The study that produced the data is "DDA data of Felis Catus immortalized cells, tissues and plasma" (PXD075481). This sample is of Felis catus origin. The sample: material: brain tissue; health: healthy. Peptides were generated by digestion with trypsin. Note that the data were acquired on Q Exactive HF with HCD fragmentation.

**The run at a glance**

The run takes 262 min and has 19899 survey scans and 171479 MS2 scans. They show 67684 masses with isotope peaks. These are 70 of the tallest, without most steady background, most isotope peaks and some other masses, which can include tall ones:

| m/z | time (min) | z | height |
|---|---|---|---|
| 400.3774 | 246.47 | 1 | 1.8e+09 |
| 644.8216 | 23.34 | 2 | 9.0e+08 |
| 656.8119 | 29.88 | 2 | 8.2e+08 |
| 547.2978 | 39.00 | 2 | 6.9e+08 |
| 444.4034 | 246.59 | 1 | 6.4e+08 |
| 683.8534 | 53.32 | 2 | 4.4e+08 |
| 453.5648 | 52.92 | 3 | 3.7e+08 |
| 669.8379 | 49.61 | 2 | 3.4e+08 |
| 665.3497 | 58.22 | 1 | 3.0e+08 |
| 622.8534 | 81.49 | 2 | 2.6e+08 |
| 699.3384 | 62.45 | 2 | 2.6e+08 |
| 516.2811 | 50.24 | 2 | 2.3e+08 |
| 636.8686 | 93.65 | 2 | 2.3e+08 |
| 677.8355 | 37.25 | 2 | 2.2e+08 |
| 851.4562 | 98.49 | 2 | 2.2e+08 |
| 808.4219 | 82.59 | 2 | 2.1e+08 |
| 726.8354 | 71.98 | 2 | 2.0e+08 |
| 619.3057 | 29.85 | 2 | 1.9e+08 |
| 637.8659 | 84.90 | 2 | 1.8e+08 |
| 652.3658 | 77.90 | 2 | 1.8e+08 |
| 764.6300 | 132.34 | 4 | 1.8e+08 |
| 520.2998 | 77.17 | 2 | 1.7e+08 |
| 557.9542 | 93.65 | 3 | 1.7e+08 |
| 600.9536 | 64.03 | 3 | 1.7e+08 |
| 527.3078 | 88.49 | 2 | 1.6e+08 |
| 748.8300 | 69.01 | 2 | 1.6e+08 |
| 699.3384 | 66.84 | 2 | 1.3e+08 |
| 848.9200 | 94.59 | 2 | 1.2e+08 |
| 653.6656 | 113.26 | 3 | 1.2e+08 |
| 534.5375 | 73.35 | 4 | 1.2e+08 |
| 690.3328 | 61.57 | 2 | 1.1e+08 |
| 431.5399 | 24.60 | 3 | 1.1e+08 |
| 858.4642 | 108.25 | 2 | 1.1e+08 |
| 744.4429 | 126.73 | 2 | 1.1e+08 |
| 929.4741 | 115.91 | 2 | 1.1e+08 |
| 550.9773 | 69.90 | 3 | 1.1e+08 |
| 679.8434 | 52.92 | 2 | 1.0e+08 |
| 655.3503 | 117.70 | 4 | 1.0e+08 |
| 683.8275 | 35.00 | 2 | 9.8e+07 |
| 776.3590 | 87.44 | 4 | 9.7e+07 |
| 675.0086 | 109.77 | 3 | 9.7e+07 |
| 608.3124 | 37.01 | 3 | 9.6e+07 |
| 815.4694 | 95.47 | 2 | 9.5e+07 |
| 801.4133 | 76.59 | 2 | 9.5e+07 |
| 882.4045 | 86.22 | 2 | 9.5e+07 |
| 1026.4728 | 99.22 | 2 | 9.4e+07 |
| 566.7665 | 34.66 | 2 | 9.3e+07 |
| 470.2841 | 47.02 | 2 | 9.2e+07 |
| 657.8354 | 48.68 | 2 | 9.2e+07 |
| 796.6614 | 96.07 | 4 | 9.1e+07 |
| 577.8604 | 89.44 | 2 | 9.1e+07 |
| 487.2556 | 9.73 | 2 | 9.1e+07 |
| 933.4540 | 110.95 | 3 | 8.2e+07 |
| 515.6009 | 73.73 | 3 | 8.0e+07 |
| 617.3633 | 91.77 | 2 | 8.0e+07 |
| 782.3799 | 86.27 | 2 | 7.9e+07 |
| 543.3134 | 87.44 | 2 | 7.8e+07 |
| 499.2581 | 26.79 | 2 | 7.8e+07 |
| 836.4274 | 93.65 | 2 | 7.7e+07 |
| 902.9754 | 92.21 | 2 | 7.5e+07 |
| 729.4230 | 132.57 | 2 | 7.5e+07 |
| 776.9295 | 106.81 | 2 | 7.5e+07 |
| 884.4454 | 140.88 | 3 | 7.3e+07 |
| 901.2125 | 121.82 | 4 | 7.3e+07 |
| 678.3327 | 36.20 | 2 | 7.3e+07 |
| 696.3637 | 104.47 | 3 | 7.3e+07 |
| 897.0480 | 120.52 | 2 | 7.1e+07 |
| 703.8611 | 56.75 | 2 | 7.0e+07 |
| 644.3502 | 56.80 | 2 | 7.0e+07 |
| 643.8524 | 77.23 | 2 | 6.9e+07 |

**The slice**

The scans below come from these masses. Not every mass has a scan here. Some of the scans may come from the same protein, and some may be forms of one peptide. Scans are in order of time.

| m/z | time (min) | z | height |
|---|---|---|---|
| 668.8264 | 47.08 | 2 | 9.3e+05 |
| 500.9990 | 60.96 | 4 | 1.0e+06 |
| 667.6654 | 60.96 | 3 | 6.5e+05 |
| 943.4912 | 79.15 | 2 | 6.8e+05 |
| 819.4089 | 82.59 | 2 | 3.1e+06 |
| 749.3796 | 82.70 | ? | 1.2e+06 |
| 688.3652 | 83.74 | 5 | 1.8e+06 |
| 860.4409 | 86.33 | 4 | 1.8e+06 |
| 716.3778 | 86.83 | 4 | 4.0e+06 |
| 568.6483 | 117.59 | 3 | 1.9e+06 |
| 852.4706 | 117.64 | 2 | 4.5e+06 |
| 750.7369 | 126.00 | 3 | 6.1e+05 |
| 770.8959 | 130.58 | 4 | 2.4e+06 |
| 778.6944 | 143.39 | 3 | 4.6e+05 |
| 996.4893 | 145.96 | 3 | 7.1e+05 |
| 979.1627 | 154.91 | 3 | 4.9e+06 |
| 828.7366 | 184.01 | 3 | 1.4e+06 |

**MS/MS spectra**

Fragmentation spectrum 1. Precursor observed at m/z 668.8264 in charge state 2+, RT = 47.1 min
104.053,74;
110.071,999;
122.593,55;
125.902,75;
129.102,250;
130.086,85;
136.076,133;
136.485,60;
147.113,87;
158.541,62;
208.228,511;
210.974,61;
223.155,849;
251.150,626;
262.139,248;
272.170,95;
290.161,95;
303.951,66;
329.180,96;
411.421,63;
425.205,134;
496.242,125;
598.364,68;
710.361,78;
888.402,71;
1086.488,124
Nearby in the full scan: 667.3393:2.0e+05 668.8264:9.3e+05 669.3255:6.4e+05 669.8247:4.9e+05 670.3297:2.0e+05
Matches:
  HLTVQMMAYDK 99%
Peak assignments:
mz,ion
110.071,imm. H
223.155,a2
251.150,b2
129.102,y1-H2O
262.139,y2
425.205,y3
136.076,imm. Y
496.242,y4
1086.488,y9
329.180,internal TVQ
290.161,b5^2+
147.113,y1
130.086,y1-NH3
710.361,b6
104.053,imm. M

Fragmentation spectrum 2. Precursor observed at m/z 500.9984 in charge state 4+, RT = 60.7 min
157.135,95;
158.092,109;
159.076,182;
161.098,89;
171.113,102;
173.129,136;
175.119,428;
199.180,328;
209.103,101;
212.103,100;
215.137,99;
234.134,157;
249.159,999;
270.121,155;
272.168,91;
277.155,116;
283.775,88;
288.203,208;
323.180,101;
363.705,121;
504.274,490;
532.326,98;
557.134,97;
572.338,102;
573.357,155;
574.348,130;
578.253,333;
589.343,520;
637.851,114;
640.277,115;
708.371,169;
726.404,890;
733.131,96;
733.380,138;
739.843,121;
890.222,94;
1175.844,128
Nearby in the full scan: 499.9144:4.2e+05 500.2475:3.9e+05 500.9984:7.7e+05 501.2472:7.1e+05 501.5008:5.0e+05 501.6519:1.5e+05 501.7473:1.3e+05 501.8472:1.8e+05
Matches:
  YLASASAMDHARHGFLPR isolated at M+1 85%
Peak assignments:
mz,ion
249.159,a2
726.404,y6
589.343,y5
175.119,y1
159.076,internal AS
363.705,y6^2+
277.155,b2
158.092,y1-NH3
209.103,internal HA
532.326,y4
272.168,y2

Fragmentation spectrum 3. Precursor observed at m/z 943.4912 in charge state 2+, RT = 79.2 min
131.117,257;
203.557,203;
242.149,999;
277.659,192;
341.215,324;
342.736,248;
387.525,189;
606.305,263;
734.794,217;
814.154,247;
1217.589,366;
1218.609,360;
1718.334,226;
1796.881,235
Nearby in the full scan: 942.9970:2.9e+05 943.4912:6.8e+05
Matches:
  QIVSAVAYVHSQGYAHR 60%
Peak assignments:
mz,ion
242.149,b2
1217.589,y10
341.215,b3

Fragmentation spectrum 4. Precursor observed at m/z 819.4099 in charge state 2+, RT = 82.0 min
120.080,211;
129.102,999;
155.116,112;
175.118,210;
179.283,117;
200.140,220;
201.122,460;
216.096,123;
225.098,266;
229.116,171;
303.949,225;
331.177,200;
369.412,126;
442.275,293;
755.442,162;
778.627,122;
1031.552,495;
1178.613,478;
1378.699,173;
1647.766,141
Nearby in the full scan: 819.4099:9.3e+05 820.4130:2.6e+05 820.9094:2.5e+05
Matches:
  MKAEFFEDVVPAVR 98%
Peak assignments:
mz,ion
1031.552,y9
1178.613,y10
442.275,y4
200.140,internal KA
120.080,imm. F
175.118,y1
331.177,b3
1378.699,y12
755.442,y7

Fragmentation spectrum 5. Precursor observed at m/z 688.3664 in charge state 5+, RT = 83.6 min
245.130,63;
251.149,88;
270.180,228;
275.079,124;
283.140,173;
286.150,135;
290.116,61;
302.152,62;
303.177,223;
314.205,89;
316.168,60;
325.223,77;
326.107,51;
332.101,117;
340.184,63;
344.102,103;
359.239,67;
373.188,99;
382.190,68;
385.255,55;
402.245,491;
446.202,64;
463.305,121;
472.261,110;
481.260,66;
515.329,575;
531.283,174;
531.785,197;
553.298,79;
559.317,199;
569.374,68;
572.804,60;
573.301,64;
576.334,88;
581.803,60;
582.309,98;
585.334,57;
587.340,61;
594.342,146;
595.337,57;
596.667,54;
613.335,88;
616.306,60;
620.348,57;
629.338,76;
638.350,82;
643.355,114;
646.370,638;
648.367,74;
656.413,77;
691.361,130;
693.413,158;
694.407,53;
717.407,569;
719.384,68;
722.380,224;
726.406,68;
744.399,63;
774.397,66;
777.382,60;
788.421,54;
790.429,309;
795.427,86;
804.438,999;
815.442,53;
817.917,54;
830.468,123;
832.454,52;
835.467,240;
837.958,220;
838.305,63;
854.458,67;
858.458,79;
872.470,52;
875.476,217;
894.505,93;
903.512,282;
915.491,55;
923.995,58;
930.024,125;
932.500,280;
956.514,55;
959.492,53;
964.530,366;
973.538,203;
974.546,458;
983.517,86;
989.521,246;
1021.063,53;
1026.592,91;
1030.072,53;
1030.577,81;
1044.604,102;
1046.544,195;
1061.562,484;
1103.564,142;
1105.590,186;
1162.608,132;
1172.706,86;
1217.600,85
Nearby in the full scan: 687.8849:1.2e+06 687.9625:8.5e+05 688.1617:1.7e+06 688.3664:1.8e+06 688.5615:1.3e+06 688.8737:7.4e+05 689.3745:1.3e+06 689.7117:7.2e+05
Matches:
  IVIHMVHTLKPGQYGLASIC(cam)NGGGGASAMLVQR isolated at M+2 90%
  IVIHMVHTLKPGQYGLASIC(cam)N(deam)GGGGASAMLVQR isolated at M+1 5%
Peak assignments for the leading candidate:
mz,ion
804.438,y7
646.370,y5
515.329,y4
717.407,y6
402.245,y3
964.530,b18-H2O^2+
932.500,y9
989.521,y10
303.177,y2
837.958,b15^2+
875.476,y8
973.538,b18^2+
1046.544,y11
283.140,internal PGQ
693.413,b6
594.342,b5
1103.564,y12
286.150,y2-NH3
930.024,b17^2+
275.079,internal C(cam)N
830.468,b7
463.305,b4
332.101,internal C(cam)NG
472.261,internal MLVQ
1044.604,b9
894.505,b16^2+
1026.592,b9-H2O
251.149,internal IH
576.334,b5-H2O
1172.706,b10
1217.600,y13
1030.577,b19^2+ isotope
858.458,y8-NH3
629.338,y5-NH3
382.190,internal IHM
481.260,internal VIHM
446.202,internal PGQY
245.130,internal ML
290.116,internal SAM
616.306,internal PGQYGL
316.168,internal AML
620.348,b17^3+
596.667,b16^3+
1021.063,b19-H2O^2+
1030.072,b19^2+

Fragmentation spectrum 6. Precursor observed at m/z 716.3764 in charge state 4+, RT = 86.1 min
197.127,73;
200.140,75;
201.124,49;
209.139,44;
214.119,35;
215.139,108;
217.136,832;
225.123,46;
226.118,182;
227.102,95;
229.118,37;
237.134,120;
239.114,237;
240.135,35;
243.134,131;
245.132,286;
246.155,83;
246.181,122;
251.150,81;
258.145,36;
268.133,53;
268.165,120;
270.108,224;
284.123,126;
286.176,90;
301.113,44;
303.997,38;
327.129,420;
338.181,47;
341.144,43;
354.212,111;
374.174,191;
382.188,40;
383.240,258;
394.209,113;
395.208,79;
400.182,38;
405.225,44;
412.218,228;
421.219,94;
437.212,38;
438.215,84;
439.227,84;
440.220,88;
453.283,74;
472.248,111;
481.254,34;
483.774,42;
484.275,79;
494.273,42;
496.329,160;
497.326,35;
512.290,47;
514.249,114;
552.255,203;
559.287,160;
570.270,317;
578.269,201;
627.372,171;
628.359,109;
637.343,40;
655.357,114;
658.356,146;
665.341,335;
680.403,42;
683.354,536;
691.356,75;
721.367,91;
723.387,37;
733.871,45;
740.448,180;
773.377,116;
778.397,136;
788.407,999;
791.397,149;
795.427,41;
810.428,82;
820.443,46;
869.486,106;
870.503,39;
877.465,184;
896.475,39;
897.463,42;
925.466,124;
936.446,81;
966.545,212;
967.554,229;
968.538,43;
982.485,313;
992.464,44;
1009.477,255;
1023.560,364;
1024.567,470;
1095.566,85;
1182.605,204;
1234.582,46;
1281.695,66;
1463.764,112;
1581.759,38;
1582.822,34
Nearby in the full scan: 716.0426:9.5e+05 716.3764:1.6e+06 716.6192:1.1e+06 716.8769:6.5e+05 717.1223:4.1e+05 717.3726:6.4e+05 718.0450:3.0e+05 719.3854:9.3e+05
Matches:
  MLELDPQKVNIN(deam)GGAVSLGHPIGMSGAR 70%
  MLELDPQKVNINGGAVSLGHPIGMSGAR isolated at M+1 15%
Peak assignments for the leading candidate:
mz,ion
788.407,y8
217.136,a2
982.485,y10
245.132,b2
1182.605,y12
578.269,y6
374.174,b3
791.397,b15^2+
925.466,y9
268.165,internal PIG
354.212,internal PQK
1095.566,y11
246.155,y2
691.356,y7
453.283,internal PQKV
1281.695,b11
733.871,y16^2+
405.225,internal LGHP
301.113,internal N(deam)GGA
341.144,internal DPQ
680.403,internal PQKVNI
1581.759,y17
400.182,internal NIN(deam)G
258.145,internal AVS
240.135,internal AVS-H2O

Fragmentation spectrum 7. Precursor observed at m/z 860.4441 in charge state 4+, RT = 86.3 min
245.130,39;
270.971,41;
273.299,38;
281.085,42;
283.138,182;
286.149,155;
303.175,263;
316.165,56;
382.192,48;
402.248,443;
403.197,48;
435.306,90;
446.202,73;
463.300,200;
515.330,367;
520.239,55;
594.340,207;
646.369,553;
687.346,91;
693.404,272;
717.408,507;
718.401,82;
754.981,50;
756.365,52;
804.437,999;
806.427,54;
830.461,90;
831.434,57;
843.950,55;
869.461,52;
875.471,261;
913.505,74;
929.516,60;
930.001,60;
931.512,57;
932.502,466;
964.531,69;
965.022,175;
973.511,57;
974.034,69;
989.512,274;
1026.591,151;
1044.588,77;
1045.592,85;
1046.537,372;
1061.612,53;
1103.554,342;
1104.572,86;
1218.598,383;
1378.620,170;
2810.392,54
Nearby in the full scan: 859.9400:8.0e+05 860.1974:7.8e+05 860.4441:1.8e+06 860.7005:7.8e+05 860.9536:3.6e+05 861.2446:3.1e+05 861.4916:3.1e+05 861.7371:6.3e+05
Matches:
  IVIHMVHTLKPGQYGLASIC(cam)N(deam)GGGGASAMLVQR isolated at M+2 90%
Peak assignments:
mz,ion
804.437,y7
646.369,y5
717.408,y6
932.502,y9
402.248,y3
1218.598,y13
1046.537,y11
515.330,y4
1103.554,y12
989.512,y10
693.404,b6
303.175,y2
875.471,y8
594.340,b5
463.300,b4
283.138,internal PGQ
965.022,b18-NH3^2+
1378.620,y14
286.149,y2-NH3
1026.591,b9-H2O
435.306,a4
830.461,b7
1045.592,b9 isotope
1044.588,b9
913.505,b8-H2O
446.202,internal PGQY
964.531,b18-H2O^2+
931.512,b8
316.165,internal AML
403.197,internal SAML
245.130,internal ML

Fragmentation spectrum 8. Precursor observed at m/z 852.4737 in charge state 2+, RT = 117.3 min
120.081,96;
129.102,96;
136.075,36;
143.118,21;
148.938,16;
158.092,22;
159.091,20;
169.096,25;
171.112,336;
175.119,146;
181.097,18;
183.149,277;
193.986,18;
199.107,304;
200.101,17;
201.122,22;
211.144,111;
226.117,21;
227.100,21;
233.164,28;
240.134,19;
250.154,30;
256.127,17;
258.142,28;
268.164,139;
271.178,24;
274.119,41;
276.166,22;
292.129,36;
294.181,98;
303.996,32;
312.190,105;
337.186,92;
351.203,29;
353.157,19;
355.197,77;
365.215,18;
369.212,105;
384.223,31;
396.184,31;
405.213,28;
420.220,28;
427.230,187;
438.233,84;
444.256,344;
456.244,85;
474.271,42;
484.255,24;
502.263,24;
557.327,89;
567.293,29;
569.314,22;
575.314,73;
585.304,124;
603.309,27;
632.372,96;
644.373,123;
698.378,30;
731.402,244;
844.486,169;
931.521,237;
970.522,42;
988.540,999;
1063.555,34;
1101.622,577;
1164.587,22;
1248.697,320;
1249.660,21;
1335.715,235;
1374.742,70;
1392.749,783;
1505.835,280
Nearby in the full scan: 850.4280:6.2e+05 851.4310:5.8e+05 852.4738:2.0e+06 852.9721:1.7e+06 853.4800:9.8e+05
Matches:
  TPIGSFLGSLSSLPATR 99%
Peak assignments:
mz,ion
988.540,y10
1392.749,y14
1101.622,y11
444.256,y4
171.112,a2
1248.697,y12
199.107,b2
1505.835,y15
183.149,internal PI-CO
731.402,y7
931.521,y9
1335.715,y13
427.230,y4-NH3
844.486,y8
175.119,y1
268.164,internal PIG
585.304,b6-H2O
644.373,y6
211.144,internal PI
312.190,b3
369.212,b4
294.181,b3-H2O
120.081,imm. F
456.244,b5
438.233,b5-H2O
355.197,internal PIGS
575.314,a6
1374.742,y14-H2O
970.522,y10-H2O
274.119,internal GSF-H2O
292.129,internal GSF
698.378,b7-H2O
351.203,b4-H2O
258.142,internal IGS
405.213,internal IGSF
603.309,b6
169.096,internal PA
502.263,internal PIGSF
276.166,y2
158.092,y1-NH3
201.122,internal SL
240.134,internal IGS-H2O
181.097,b2-H2O

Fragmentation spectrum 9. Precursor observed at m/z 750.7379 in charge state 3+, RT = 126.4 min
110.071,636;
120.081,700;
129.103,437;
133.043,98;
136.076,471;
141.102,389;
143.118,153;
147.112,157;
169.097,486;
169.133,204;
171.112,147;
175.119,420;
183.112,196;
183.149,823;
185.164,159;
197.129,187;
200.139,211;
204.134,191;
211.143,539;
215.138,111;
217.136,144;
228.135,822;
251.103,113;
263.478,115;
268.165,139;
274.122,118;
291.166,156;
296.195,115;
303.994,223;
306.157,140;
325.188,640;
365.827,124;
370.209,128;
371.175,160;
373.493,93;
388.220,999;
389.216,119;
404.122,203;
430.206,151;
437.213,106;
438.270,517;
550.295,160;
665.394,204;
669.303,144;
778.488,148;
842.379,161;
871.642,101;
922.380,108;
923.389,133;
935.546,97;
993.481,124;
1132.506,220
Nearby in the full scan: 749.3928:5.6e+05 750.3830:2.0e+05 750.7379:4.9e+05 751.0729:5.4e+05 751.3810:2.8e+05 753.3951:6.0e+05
Matches:
  LNLPINIVGLAPLC(cam)ENMPSGK 98%
Peak assignments:
mz,ion
388.220,y4
228.135,b2
325.188,internal NLP
438.270,b4
129.103,y1-H2O
1132.506,y10
200.139,a2
665.394,b6
404.122,internal C(cam)EN
204.134,y2
371.175,internal PLC(cam)
147.112,y1
291.166,y3
778.488,b7
370.209,y4-H2O
922.380,y8
133.043,imm. C(cam)

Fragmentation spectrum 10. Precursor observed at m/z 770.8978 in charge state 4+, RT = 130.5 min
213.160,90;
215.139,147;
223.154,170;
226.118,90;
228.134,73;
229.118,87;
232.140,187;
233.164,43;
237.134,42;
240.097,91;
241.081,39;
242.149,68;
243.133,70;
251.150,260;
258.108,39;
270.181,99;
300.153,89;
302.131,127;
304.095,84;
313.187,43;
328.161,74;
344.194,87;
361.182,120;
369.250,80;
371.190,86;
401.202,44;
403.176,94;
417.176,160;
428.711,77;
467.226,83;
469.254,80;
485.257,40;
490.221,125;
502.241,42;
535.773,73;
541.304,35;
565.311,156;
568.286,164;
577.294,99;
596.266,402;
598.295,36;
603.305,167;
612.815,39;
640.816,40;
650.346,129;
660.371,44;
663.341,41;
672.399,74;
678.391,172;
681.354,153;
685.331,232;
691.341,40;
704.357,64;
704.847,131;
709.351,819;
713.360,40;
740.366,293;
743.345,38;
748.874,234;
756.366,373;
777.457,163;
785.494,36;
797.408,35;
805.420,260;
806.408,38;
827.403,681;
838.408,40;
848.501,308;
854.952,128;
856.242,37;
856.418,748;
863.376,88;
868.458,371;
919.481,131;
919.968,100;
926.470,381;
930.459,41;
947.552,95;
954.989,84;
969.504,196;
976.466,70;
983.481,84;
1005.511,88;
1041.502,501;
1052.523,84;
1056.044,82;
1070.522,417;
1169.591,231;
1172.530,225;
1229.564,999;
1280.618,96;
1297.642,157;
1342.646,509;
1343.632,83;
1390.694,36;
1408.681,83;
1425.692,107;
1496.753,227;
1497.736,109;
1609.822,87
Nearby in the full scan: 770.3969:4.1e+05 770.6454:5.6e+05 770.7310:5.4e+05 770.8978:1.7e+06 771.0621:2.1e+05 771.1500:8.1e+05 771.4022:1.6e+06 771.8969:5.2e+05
Matches:
  HITDEIFLTTAEVIAQQVSDKHLEEGR isolated at M+1 99%
Peak assignments:
mz,ion
709.351,b6
856.418,b7
1070.522,y9
596.266,b5
868.458,y7
740.366,y6
251.150,b2
805.420,y14^2+
748.874,y13^2+
1169.591,y10
1496.753,y13
969.504,b8
232.140,y2
223.154,a2
603.305,y5
1297.642,y11
681.354,a6
215.139,internal IT
919.481,y16^2+
704.847,y12-NH3^2+
854.952,y15^2+
490.221,y4
361.182,y3
1425.692,y12
577.294,b10-H2O^2+
1280.618,y11-NH3
213.160,internal VI
300.153,internal AEV
1005.511,b18^2+
1609.822,y14
229.118,internal EV
954.989,y17^2+
983.481,y8
1052.523,b9-H2O
467.226,b4
1408.681,y12-NH3
1056.044,y19^2+
428.711,b7^2+
328.161,internal AQQ
228.134,internal QV
535.773,b9^2+
243.133,internal EI
704.357,y19^3+
401.202,internal TAEV
313.187,internal IAQ
713.360,y12^2+
640.816,y11-NH3^2+
691.341,b6-H2O
838.408,b7-H2O
485.257,b8^2+
612.815,b11-H2O^2+

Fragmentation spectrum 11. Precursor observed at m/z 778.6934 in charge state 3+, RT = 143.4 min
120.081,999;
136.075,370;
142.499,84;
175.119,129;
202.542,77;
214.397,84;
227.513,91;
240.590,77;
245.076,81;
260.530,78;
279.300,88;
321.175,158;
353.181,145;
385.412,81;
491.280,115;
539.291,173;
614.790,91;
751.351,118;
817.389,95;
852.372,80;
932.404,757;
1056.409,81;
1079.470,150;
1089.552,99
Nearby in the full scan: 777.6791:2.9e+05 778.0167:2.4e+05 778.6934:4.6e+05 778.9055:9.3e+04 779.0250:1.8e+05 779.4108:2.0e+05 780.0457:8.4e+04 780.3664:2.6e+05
Matches:
  VRGPEYDDFLDEFMEAVSSK 90%
Peak assignments:
mz,ion
120.081,b2-NH3^2+
932.404,b8
136.075,imm. Y
539.291,b5
321.175,y3
1079.470,b9
491.280,y5
817.389,b7
245.076,internal DE

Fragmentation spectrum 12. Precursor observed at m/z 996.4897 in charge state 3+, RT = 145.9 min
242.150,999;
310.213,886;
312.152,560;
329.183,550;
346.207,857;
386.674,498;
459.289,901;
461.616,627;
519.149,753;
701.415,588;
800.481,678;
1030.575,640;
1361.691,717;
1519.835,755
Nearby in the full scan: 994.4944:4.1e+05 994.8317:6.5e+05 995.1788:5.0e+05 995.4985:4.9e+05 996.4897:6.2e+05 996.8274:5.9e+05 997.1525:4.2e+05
Matches:
  C(cam)DQDAQNPLSAGLQGASLMETVELLQAK 60%
Peak assignments:
mz,ion
242.150,internal LQ
459.289,y4
346.207,y3
519.149,b4
800.481,y7
1030.575,y9
701.415,y6
329.183,y3-NH3

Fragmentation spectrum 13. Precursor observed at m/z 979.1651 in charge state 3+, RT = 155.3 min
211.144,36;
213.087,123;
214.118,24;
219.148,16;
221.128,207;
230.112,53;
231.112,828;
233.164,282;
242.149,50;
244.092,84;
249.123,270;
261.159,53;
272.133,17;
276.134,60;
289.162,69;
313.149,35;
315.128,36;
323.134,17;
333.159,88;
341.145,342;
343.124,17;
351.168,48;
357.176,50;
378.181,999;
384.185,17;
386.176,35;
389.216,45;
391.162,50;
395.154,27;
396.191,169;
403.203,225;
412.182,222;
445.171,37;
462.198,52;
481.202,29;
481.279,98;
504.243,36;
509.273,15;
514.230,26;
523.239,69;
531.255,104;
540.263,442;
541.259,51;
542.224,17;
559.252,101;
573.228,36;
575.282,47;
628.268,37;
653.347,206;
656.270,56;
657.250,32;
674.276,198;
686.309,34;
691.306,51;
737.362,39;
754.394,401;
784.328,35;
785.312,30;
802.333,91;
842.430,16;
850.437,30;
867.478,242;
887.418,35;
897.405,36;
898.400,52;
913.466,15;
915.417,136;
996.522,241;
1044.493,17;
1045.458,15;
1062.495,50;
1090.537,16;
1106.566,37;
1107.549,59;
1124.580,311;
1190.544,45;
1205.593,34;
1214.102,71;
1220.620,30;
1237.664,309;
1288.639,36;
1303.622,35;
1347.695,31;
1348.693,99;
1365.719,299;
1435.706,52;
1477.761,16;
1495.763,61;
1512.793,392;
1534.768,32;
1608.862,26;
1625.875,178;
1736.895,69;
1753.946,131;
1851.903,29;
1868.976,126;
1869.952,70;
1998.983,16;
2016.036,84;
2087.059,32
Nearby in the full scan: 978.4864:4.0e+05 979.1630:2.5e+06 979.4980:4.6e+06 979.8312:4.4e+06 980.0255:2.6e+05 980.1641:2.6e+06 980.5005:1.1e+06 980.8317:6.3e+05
Matches:
  FTFIPDQAFDQLFQLQEITLHNNR 99%
Peak assignments:
mz,ion
378.181,b3-H2O
231.112,b2-H2O
540.263,y4
754.394,y6
1512.793,y12
341.145,internal PDQ
1124.580,y9
1237.664,y10
1365.719,y11
233.164,internal FI-CO
249.123,b2
867.478,y7
996.522,y8
403.203,y3
412.182,internal PDQA
221.128,a2
653.347,y5
674.276,internal PDQAFD
1625.875,y13
396.191,b3
1753.946,y14
1868.976,y15
213.087,internal PD
559.252,internal PDQAF
1348.693,y11-NH3
481.279,a4
2016.036,y16
244.092,internal DQ
1214.102,y20^2+
523.239,y4-NH3
1736.895,y14-NH3
289.162,y2
1495.763,y12-NH3
276.134,internal FQ
1107.549,y9-NH3
261.159,internal FI
462.198,internal DQAF
357.176,internal DQL
242.149,internal QL
391.162,internal FDQ
389.216,internal QLF
737.362,y6-NH3
1106.566,y9-H2O
504.243,internal FDQL
211.144,internal IP
315.128,internal DQA
386.176,y3-NH3
1205.593,y20-NH3^2+
2087.059,y17
1608.862,y13-NH3
272.133,y2-NH3
1998.983,y16-NH3
509.273,b4

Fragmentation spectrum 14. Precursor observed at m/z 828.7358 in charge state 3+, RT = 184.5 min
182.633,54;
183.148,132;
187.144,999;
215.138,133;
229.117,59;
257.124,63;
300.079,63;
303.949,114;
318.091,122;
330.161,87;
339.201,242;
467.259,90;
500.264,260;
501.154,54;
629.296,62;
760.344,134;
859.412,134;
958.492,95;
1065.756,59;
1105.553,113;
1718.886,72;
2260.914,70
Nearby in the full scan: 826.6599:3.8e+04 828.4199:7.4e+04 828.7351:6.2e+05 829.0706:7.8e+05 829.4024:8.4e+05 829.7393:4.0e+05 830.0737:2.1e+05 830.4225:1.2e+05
Matches:
  TLDSDYAPLQQFFVVMEHCLK 90%
Peak assignments:
mz,ion
187.144,a2
500.264,y4
339.201,internal PLQ
859.412,y7
760.344,y6
215.138,b2
318.091,internal DSD
1105.553,y9
958.492,y8
467.259,internal PLQQ
330.161,b3
1718.886,y14
300.079,internal DSD-H2O
257.124,internal QQ
629.296,y5
229.117,internal LD
501.154,internal MEHC

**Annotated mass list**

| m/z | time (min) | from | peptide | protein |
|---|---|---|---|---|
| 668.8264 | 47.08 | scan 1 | HLTVQMMAYDK | CACNB3 |
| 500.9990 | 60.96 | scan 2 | YLASASAMDHARHGFLPR isolated at M+1 | MBP |
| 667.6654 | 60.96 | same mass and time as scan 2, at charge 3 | YLASASAMDHARHGFLPR isolated at M+1 | MBP |
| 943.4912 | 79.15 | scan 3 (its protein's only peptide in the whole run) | QIVSAVAYVHSQGYAHR (uncertain) | MELK, if the peptide is right (rests on one peptide) |
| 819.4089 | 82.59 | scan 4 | MKAEFFEDVVPAVR | OTUD1 |
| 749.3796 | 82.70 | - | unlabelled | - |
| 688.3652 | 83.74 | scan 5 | IVIHMVHTLKPGQYGLASIC(cam)NGGGGASAMLVQR isolated at M+2 | ACAT1 |
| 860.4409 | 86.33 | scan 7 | IVIHMVHTLKPGQYGLASIC(cam)N(deam)GGGGASAMLVQR isolated at M+2 | ACAT1 |
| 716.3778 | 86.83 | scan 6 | MLELDPQKVNIN(deam)GGAVSLGHPIGMSGAR (uncertain) | ACAT1, if the peptide is right |
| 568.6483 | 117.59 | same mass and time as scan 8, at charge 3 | TPIGSFLGSLSSLPATR | ACAT1 |
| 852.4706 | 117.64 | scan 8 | TPIGSFLGSLSSLPATR | ACAT1 |
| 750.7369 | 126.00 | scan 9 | LNLPINIVGLAPLC(cam)ENMPSGK | LAP3 |
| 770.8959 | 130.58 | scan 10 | HITDEIFLTTAEVIAQQVSDKHLEEGR isolated at M+1 | ME1 |
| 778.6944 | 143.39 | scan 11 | VRGPEYDDFLDEFMEAVSSK | ME1 |
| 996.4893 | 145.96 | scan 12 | C(cam)DQDAQNPLSAGLQGASLMETVELLQAK (uncertain) | DCTN2, if the peptide is right |
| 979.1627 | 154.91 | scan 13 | FTFIPDQAFDQLFQLQEITLHNNR | OMG |
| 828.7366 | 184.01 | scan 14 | TLDSDYAPLQQFFVVMEHCLK | RUFY3 |

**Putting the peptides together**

- Scans 5, 7 and 8: 2 peptides of Acetyl-CoA acetyltransferase, mitochondrial (ACAT1, A0ABI7XE45). These scans cover residues 50-66 and 394-426 of its 427 residues. Scan 6 may belong here too.
- Scans 10 and 11: 2 peptides of Malic enzyme (ME1, A0ABI7X4D0). These scans cover residues 216-235 and 472-498 of its 582 residues.